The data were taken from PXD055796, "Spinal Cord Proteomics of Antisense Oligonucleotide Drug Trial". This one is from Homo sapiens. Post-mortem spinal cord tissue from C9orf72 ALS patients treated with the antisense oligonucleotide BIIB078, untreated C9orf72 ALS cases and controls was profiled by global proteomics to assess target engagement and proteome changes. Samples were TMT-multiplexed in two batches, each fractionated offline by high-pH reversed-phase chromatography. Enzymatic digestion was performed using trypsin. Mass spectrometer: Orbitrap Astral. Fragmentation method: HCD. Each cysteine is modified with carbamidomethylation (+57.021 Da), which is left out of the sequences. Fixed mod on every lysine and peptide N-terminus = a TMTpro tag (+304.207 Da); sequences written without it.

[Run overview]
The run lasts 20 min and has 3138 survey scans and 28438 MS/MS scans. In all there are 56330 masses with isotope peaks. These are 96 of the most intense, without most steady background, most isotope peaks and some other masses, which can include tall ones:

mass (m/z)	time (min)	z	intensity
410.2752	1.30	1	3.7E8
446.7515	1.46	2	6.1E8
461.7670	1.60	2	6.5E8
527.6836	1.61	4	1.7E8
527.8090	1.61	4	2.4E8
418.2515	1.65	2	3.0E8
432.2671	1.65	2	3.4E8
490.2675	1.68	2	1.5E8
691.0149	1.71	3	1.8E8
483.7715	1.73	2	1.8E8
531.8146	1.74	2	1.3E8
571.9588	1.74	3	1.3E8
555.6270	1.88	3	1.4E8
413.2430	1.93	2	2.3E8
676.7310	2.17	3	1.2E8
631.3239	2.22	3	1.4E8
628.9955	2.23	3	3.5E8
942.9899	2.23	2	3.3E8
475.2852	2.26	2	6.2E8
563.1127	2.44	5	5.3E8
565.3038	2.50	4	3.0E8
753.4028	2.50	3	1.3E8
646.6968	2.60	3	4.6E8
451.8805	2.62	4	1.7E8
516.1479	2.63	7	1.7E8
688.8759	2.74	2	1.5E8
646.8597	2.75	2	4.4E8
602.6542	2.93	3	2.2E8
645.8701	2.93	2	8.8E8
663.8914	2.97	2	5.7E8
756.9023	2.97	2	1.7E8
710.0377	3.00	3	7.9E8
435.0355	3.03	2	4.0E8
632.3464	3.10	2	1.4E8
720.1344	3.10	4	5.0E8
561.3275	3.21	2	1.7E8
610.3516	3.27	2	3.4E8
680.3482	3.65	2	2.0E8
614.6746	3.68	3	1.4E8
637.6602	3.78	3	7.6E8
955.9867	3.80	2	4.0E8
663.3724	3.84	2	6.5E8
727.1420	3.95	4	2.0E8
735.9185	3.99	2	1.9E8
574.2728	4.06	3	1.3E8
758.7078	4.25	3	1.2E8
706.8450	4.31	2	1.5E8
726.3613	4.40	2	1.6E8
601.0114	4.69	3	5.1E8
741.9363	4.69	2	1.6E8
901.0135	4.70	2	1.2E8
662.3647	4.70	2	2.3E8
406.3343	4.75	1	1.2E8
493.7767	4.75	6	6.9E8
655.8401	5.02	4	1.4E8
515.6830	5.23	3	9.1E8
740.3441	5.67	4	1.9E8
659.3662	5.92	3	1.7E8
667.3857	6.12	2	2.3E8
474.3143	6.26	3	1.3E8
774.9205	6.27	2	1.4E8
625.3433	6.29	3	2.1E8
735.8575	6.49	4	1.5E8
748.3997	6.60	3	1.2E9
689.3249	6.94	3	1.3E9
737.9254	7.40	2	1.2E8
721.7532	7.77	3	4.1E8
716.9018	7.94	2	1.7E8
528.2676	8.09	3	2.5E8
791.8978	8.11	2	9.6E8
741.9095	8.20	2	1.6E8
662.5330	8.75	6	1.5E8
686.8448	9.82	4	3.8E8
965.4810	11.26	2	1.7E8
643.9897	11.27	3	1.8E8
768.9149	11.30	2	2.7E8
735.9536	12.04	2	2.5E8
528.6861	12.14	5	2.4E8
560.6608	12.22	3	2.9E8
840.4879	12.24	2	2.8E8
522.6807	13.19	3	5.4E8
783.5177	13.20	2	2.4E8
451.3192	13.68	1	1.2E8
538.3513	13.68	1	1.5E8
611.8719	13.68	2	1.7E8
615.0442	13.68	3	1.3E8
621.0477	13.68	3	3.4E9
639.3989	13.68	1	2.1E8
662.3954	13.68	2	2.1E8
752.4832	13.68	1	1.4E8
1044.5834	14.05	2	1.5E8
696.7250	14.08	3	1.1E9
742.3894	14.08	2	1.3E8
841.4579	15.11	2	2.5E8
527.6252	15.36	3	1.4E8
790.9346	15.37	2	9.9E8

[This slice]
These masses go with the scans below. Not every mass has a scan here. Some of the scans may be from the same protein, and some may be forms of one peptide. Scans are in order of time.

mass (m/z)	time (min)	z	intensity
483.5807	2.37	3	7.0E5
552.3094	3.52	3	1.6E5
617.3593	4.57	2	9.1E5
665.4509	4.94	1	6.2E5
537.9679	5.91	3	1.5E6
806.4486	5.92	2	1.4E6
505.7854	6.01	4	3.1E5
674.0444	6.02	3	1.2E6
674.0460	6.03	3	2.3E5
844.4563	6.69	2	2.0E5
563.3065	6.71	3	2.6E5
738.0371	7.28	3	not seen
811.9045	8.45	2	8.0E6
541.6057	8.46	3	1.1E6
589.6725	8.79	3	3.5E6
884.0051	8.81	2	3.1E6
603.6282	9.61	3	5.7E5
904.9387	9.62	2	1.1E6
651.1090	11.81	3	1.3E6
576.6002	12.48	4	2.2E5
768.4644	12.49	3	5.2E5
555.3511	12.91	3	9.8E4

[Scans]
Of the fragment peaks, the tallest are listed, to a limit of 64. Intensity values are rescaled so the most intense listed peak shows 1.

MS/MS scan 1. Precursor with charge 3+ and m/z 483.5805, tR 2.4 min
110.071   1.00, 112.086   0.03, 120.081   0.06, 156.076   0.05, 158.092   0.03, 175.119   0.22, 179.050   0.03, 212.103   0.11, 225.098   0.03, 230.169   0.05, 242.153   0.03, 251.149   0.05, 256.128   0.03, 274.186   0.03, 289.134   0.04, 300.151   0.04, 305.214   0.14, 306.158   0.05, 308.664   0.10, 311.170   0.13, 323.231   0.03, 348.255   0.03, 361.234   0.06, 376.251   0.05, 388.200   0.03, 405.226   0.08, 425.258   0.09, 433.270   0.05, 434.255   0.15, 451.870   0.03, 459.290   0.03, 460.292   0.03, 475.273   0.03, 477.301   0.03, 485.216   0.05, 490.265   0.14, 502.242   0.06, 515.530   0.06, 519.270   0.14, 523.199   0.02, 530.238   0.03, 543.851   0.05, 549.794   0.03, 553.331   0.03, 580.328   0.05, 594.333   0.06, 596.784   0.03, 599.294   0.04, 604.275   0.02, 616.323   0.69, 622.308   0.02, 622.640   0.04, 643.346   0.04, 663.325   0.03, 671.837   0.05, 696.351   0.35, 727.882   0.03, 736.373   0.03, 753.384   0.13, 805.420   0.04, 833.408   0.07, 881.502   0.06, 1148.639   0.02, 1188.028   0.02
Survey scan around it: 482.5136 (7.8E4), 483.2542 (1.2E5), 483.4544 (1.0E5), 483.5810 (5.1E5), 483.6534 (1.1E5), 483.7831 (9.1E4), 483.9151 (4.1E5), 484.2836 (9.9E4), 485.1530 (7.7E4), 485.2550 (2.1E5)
Proposed sequence: EFDHPNVMR
Confidence: near certain
Protein: Tyrosine-protein kinase receptor UFO (AXL, P30530)
Marked peaks:
mz,ion
110.071,immonium H
112.086,immonium R-NH3
120.081,immonium F
158.092,y1-NH3
175.119,y1
212.103,int. PN
289.134,y2-NH3
300.151,y5-NH3++
305.214,whole tag
306.158,y2
308.664,y5++
311.170,int. PNV
388.200,y3-NH3
405.226,y3
434.255,b1
502.242,y4-NH3
519.270,y4
553.331,a2
599.294,y5-NH3
616.323,y5
696.351,b3
753.384,y6
805.420,a4
833.408,b4

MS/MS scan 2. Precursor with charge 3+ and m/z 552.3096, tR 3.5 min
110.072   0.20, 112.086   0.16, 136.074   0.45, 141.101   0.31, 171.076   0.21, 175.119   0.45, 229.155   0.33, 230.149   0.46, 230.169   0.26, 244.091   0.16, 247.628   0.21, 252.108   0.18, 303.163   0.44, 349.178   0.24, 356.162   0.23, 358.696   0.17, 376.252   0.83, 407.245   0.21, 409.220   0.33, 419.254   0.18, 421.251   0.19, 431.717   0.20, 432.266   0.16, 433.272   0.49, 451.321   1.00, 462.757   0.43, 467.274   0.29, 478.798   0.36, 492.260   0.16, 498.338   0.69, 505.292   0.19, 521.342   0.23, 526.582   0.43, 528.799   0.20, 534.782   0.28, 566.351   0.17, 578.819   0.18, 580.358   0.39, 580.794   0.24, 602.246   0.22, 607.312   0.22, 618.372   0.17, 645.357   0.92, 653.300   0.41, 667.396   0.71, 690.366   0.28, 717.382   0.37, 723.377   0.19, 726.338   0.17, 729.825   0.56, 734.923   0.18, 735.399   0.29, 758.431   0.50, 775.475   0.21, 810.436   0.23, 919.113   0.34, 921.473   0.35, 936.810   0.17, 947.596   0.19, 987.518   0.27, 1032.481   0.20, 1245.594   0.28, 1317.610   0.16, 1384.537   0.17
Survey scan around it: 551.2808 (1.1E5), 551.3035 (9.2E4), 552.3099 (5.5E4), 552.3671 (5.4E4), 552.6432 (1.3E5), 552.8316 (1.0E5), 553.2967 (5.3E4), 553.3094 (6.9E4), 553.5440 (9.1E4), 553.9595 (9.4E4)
Proposed sequence: AGPDLTESEK
Confidence: near certain
Protein: Isoform 3 of Sorbin and SH3 domain-containing protein 1 (SORBS1, Q9BX66-3) (or a close relative)
Marked peaks:
mz,ion
376.252,b1
433.272,b2
451.321,y1
580.358,y2
645.357,b4
667.396,y3
758.431,b5

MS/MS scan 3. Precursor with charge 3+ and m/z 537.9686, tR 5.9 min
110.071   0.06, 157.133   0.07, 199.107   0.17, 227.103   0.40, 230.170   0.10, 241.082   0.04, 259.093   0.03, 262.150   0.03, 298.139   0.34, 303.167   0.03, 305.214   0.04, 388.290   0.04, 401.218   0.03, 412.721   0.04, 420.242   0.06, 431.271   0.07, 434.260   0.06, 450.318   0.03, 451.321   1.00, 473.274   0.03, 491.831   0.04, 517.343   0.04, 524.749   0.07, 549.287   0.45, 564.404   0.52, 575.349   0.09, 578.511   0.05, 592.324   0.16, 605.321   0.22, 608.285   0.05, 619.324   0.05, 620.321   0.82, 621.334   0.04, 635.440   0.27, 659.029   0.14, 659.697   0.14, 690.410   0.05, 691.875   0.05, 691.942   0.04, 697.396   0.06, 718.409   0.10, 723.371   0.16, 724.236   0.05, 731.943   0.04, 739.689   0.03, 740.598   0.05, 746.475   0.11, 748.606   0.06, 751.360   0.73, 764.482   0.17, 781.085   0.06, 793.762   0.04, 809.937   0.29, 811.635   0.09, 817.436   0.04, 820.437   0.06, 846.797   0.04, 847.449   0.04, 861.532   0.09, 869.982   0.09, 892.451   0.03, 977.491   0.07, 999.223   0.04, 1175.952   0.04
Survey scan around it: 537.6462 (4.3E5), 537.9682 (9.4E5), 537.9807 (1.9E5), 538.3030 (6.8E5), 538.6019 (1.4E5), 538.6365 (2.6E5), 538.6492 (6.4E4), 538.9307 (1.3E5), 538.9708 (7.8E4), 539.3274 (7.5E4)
Proposed sequence: EDAMPEALK
Confidence: near certain
Protein: FERM, ARHGEF and pleckstrin domain-containing protein 1 (FARP1, Q9Y4F1)
Marked peaks:
mz,ion
199.107,int. PE-CO
227.103,int. PE
298.139,int. PEA
305.214,whole tag
431.271,y5++
434.260,b1
451.321,y1
549.287,b2
564.404,y2
592.324,a3
620.321,b3
635.440,y3
746.475,y4-H2O
751.360,b4
764.482,y4
861.532,y5

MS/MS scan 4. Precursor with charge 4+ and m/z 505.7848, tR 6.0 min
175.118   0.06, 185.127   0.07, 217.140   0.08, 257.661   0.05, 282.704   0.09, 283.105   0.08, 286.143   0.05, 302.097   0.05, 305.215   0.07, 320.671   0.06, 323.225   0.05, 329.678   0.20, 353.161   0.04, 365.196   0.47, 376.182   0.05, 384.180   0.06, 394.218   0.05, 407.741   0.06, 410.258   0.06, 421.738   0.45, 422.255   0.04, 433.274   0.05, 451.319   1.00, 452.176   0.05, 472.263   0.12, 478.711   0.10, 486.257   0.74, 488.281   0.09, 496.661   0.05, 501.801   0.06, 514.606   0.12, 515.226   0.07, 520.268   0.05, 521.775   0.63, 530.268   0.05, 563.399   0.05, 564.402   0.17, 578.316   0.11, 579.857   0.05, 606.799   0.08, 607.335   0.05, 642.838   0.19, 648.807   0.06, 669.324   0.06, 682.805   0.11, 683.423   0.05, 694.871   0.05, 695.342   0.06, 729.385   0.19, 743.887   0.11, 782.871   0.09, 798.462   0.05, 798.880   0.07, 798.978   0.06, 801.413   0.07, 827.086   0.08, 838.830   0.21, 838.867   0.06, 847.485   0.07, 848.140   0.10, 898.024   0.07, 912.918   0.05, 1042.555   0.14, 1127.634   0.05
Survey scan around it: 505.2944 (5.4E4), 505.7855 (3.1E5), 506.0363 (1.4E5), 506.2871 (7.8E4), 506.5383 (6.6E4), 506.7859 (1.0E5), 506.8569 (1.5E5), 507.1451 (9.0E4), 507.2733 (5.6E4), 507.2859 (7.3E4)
Proposed sequence: HSEALEALEN[Deamidated]GIK
Confidence: very likely
Protein: FERM, ARHGEF and pleckstrin domain-containing protein 1 (FARP1, Q9Y4F1)
Marked peaks:
mz,ion
185.127,int. AL
282.704,y2++
302.097,int. EN[Deamidated]G
305.215,whole tag
320.671,b3-H2O++
329.678,b3++
365.196,b4++
421.738,b5++
451.319,y1
486.257,b6++
521.775,b7++
564.402,y2
578.316,b8++
642.838,b9++
729.385,b4
847.485,y5-H2O
1042.555,b7

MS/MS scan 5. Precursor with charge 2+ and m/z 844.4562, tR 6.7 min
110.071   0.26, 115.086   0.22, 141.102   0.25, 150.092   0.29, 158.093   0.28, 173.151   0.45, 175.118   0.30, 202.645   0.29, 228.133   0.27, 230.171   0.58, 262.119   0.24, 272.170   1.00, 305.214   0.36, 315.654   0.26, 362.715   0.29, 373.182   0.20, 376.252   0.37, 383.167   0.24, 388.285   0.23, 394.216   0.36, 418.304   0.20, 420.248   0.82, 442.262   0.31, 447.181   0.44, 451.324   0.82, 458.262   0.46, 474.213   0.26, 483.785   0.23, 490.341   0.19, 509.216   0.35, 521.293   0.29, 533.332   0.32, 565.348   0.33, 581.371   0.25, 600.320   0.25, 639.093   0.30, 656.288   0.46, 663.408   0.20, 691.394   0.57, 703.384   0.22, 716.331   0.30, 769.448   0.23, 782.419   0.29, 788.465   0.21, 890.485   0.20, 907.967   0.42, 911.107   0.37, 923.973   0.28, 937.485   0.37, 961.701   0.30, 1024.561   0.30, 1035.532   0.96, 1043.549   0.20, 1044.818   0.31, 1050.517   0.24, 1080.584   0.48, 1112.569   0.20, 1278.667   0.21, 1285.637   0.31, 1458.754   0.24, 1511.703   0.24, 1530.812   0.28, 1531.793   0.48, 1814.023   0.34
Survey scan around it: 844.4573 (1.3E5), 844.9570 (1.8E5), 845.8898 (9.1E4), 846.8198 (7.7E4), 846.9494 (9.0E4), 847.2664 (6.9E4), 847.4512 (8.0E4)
Proposed sequence: DLMLEESDK
Confidence: near certain
Protein: DnaJ homolog subfamily C member 12 (DNAJC12, Q9UKB3)
Marked peaks:
mz,ion
420.248,b1
451.324,y1
533.332,b2
782.419,y4
1024.561,y6
1035.532,b6

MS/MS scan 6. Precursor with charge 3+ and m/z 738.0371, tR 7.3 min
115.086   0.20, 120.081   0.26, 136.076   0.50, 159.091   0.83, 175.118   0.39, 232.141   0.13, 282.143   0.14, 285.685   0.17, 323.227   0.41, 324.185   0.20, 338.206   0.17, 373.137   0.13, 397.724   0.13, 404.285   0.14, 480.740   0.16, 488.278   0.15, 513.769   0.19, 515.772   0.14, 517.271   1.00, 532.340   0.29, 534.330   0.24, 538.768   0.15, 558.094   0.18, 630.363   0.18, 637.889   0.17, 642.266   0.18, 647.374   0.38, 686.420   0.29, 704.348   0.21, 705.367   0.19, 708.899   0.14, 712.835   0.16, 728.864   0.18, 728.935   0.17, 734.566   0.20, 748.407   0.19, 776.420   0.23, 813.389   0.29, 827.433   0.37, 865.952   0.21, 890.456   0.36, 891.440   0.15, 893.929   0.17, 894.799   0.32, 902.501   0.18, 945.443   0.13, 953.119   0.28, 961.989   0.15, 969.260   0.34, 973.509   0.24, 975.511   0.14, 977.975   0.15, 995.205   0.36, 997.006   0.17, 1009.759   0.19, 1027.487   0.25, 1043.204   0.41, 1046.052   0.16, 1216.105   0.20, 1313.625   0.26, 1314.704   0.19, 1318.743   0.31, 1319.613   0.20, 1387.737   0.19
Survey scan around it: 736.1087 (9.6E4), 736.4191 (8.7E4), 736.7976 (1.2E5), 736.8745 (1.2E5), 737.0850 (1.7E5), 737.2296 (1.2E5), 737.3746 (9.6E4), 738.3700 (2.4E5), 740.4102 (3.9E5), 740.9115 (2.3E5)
Proposed sequence: QVDEN[Deamidated]WYEGRIPGTSR
Confidence: toss-up
Other contenders: QVDENWYEGRIPGTSR at M+1 (long shot)
Deamidation and a 13C precursor both add about 1 Da.
Protein: Isoform 3 of Sorbin and SH3 domain-containing protein 1 (SORBS1, Q9BX66-3) (or a close relative), if the peptide is right
Marked peaks under the best match:
mz,ion
136.076,immonium Y
159.091,immonium W
175.118,y1
517.271,y5
532.340,b2
630.363,y6
647.374,b3
776.420,b4
891.440,b5

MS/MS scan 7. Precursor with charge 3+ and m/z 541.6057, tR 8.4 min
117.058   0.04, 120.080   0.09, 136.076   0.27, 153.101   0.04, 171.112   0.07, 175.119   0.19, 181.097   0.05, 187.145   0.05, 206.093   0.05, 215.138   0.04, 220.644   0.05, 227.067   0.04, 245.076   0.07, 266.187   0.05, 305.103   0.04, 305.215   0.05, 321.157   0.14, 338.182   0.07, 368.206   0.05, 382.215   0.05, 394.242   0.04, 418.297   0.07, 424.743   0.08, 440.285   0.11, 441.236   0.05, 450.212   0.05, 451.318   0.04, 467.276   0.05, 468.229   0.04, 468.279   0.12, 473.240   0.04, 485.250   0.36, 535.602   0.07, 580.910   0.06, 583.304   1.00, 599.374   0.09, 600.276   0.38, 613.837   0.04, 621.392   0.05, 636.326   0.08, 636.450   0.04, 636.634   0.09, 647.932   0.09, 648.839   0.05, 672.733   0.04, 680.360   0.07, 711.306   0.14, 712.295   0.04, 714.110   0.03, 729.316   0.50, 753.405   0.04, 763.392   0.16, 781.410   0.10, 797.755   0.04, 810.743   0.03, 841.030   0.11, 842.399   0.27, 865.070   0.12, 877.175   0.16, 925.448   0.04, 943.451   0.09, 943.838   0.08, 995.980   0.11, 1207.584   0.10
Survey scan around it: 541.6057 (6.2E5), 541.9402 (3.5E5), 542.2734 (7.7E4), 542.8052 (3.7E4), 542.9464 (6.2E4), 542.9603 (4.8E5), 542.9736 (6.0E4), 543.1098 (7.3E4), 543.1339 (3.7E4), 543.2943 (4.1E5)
Proposed sequence: YDPTIEDFYR
Confidence: near certain
Protein: Ras-related protein Rap-2c (RAP2C, Q9Y3L5) (or a close relative)
Marked peaks:
mz,ion
120.080,immonium F
136.076,immonium Y
175.119,y1
187.145,int. TI-CO
215.138,int. TI
227.067,int. ED-H2O
245.076,int. ED
305.215,whole tag
321.157,y2-NH3
338.182,y2
440.285,a1
441.236,int. PTIE
468.229,y3-NH3
468.279,b1
485.250,y3
535.602,precursor-H2O+++
583.304,b2
600.276,y4
680.360,b3
711.306,y5-H2O
712.295,y5-NH3
729.316,y5
753.405,a4
763.392,b4-H2O
781.410,b4
842.399,y6
925.448,y7-H2O
943.451,y7

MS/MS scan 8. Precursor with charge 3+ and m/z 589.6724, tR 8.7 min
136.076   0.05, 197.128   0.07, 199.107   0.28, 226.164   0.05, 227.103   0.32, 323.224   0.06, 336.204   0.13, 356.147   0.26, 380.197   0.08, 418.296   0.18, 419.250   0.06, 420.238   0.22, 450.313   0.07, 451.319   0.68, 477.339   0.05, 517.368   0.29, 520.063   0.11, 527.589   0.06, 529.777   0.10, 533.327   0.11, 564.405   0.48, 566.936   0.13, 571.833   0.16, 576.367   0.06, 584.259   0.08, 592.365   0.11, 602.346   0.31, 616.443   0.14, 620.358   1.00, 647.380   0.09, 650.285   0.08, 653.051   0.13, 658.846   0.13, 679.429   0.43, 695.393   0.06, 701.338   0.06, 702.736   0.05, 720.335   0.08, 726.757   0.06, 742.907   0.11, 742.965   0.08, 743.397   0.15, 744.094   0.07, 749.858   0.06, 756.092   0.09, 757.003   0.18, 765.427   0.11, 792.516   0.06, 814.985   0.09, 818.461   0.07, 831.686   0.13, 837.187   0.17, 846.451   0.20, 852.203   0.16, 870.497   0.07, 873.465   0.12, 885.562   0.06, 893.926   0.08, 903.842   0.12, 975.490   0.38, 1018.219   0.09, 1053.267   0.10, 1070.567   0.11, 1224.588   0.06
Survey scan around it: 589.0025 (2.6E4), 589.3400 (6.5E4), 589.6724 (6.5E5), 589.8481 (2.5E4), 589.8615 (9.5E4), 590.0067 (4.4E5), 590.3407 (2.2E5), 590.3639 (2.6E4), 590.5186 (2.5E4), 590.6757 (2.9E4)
Proposed sequence: DISPEEIDLK
Confidence: near certain
Protein: Isoform 3 of Sorbin and SH3 domain-containing protein 1 (SORBS1, Q9BX66-3) (or a close relative)
Marked peaks:
mz,ion
199.107,int. PE-CO
226.164,y1++
227.103,int. PE
356.147,int. PEE
420.238,b1
451.319,y1
533.327,b2
564.405,y2
584.259,int. PEEID
592.365,a3
602.346,b3-H2O
620.358,b3
679.429,y3
792.516,y4
818.461,a5
846.451,b5
975.490,b6
1070.567,b7-H2O

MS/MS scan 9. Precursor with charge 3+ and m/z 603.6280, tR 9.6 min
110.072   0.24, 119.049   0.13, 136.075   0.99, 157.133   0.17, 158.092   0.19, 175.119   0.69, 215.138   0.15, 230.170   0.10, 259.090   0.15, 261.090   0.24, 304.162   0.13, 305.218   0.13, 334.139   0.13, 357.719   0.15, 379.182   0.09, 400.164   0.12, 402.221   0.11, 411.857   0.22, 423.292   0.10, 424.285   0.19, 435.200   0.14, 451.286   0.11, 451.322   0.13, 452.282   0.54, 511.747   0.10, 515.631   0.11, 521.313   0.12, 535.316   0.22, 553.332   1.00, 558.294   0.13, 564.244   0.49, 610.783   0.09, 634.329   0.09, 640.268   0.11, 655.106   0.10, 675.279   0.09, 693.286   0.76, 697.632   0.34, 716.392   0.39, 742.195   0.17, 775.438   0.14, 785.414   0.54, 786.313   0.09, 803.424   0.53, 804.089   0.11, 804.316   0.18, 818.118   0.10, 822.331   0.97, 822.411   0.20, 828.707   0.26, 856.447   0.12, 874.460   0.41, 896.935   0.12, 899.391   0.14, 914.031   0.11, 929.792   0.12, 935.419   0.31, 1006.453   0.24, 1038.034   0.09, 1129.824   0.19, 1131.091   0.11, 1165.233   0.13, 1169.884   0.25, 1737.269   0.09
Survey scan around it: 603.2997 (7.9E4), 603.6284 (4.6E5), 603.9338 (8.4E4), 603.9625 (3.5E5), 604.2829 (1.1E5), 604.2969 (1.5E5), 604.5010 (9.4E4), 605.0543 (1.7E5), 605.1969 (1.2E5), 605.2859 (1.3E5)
Proposed sequence: FTYSALEEEMER
Confidence: near certain
Protein: Heme oxygenase 2 (HMOX2, P30519)
Marked peaks:
mz,ion
136.075,immonium Y
158.092,y1-NH3
175.119,y1
259.090,int. EE
261.090,int. EM
304.162,y2
424.285,a1
435.200,y3
452.282,b1
535.316,b2-H2O
553.332,b2
564.244,y4
675.279,y5-H2O
693.286,y5
716.392,b3
785.414,b4-H2O
803.424,b4
804.316,y6-H2O
822.331,y6
856.447,b5-H2O
874.460,b5
935.419,y7
1006.453,y8

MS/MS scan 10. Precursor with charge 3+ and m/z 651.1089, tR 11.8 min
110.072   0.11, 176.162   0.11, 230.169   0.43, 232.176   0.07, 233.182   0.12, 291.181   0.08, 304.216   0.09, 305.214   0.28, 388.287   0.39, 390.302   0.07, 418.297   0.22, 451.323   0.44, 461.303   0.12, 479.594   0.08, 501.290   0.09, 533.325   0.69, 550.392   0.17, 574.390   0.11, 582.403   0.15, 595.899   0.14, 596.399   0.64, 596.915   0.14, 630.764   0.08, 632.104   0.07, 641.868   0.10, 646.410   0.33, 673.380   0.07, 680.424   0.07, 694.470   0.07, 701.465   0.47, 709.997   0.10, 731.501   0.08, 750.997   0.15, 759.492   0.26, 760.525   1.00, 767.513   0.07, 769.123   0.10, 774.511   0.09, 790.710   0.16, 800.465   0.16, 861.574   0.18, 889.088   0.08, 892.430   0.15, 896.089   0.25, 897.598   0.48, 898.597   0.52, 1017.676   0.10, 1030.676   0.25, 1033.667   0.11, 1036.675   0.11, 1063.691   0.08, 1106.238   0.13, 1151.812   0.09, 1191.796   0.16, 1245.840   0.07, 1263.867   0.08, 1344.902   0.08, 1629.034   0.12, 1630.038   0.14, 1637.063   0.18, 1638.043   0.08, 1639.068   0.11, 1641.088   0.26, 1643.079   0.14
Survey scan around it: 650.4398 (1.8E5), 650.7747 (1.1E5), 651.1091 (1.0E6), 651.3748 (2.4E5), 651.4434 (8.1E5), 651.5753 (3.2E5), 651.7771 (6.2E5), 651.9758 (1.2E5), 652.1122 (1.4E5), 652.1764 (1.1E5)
Proposed sequence: LDLLKPIVK
Confidence: near certain
Protein: FERM, ARHGEF and pleckstrin domain-containing protein 1 (FARP1, Q9Y4F1)
Marked peaks:
mz,ion
305.214,whole tag
390.302,a1
418.297,b1
451.323,y1
533.325,b2
550.392,y2
596.399,b5++
596.915,y5++
646.410,b3
701.465,b7++
709.997,y7++
731.501,a4
750.997,b8++
759.492,b4
760.525,y4
767.513,y8++
1191.796,b5

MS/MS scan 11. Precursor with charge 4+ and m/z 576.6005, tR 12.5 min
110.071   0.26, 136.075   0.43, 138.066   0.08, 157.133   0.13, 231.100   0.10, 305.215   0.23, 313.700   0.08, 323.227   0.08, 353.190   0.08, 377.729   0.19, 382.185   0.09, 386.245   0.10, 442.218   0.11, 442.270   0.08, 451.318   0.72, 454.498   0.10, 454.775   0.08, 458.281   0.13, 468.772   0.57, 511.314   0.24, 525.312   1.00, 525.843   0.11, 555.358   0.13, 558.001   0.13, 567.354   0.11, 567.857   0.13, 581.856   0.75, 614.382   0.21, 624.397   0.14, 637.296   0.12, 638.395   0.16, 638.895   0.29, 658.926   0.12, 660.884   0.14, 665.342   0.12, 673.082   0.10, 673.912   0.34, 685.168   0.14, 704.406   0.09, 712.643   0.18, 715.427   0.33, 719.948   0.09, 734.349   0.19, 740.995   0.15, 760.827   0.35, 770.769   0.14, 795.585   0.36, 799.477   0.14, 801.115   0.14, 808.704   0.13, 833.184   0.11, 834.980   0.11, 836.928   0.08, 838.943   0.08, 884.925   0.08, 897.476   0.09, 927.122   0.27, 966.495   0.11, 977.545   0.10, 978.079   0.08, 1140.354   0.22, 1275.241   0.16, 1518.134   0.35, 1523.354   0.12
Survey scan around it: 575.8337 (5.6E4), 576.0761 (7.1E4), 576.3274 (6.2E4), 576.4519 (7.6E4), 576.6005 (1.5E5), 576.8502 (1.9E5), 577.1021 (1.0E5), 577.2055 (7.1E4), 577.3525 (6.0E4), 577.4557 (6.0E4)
Proposed sequence: IHPFHILIALETYK
Confidence: near certain
Protein: RNA-binding protein RO60 (RO60, P10155)
Marked peaks:
mz,ion
110.071,immonium H
136.075,immonium Y
305.215,whole tag
382.185,int. HPF
451.318,y1
468.772,b5++
525.312,b6++
555.358,b2
581.856,b7++
614.382,y2
638.395,b8++
673.912,b9++
715.427,y3
799.477,b4

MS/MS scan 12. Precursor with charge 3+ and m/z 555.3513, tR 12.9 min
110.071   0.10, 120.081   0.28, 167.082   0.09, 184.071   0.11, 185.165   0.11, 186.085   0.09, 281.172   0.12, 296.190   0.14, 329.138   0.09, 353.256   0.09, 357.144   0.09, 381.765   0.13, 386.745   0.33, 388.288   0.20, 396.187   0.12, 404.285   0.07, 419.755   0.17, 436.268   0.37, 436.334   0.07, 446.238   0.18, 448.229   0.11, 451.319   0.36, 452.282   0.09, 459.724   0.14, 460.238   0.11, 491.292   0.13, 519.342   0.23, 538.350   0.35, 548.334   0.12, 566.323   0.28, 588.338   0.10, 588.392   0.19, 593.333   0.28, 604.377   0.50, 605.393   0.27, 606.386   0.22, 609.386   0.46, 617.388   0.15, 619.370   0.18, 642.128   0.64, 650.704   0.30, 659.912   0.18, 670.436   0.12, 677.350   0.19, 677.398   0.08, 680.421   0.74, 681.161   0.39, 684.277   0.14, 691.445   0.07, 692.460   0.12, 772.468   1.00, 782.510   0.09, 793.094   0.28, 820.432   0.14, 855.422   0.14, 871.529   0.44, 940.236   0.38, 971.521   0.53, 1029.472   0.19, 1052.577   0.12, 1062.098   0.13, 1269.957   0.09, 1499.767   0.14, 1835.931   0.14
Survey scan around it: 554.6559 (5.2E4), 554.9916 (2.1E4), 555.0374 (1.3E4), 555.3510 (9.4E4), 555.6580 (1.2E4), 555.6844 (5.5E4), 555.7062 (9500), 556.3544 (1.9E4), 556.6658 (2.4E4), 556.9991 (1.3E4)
Proposed sequence: WLPAVIAASK
Confidence: near certain
Protein: Ubiquitin-like modifier-activating enzyme ATG7 (ATG7, O95352)
Marked peaks:
mz,ion
296.190,y3-H2O++
451.319,y1
452.282,int. PAVIA
491.292,b1
538.350,y2
604.377,b2
609.386,y3
680.421,y4
772.468,b4
871.529,b5

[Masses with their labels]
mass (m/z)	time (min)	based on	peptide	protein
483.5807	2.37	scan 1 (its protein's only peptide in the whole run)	EFDHPNVMR	AXL (rests on one peptide)
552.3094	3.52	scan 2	AGPDLTESEK	SORBS1 (or a close relative)
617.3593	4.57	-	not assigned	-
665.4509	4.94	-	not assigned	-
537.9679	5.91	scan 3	EDAMPEALK	FARP1
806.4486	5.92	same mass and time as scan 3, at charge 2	EDAMPEALK	FARP1
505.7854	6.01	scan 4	HSEALEALEN[Deamidated]GIK	FARP1
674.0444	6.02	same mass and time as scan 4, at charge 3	HSEALEALEN[Deamidated]GIK	FARP1
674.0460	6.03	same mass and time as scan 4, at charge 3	HSEALEALEN[Deamidated]GIK	FARP1
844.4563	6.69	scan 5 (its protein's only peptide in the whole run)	DLMLEESDK	DNAJC12 (rests on one peptide)
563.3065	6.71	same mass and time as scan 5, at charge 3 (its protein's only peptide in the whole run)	DLMLEESDK	DNAJC12 (rests on one peptide)
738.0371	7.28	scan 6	QVDEN[Deamidated]WYEGRIPGTSR (uncertain)	SORBS1 (or a close relative), if the peptide is right
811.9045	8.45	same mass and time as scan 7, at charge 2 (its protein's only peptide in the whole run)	YDPTIEDFYR	RAP2C (or a close relative) (rests on one peptide)
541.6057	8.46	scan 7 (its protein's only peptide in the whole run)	YDPTIEDFYR	RAP2C (or a close relative) (rests on one peptide)
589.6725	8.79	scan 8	DISPEEIDLK	SORBS1 (or a close relative)
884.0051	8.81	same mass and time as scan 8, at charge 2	DISPEEIDLK	SORBS1 (or a close relative)
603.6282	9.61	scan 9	FTYSALEEEMER	HMOX2
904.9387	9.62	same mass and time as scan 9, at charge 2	FTYSALEEEMER	HMOX2
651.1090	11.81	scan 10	LDLLKPIVK	FARP1
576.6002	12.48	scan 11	IHPFHILIALETYK	RO60
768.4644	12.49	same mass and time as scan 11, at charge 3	IHPFHILIALETYK	RO60
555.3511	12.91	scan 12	WLPAVIAASK	ATG7

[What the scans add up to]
- Scans 2 and 8: 2 peptides of Isoform 3 of Sorbin and SH3 domain-containing protein 1 (SORBS1, Q9BX66-3). These scans cover residues 439-448 and 814-823 of its 905 residues. Each could also come from a close relative. Scan 6 may belong here too.
- Scans 3, 4 and 10: 3 peptides of FERM, ARHGEF and pleckstrin domain-containing protein 1 (FARP1, Q9Y4F1). These scans cover residues 95-103, 573-581 and 644-656 of its 1045 residues.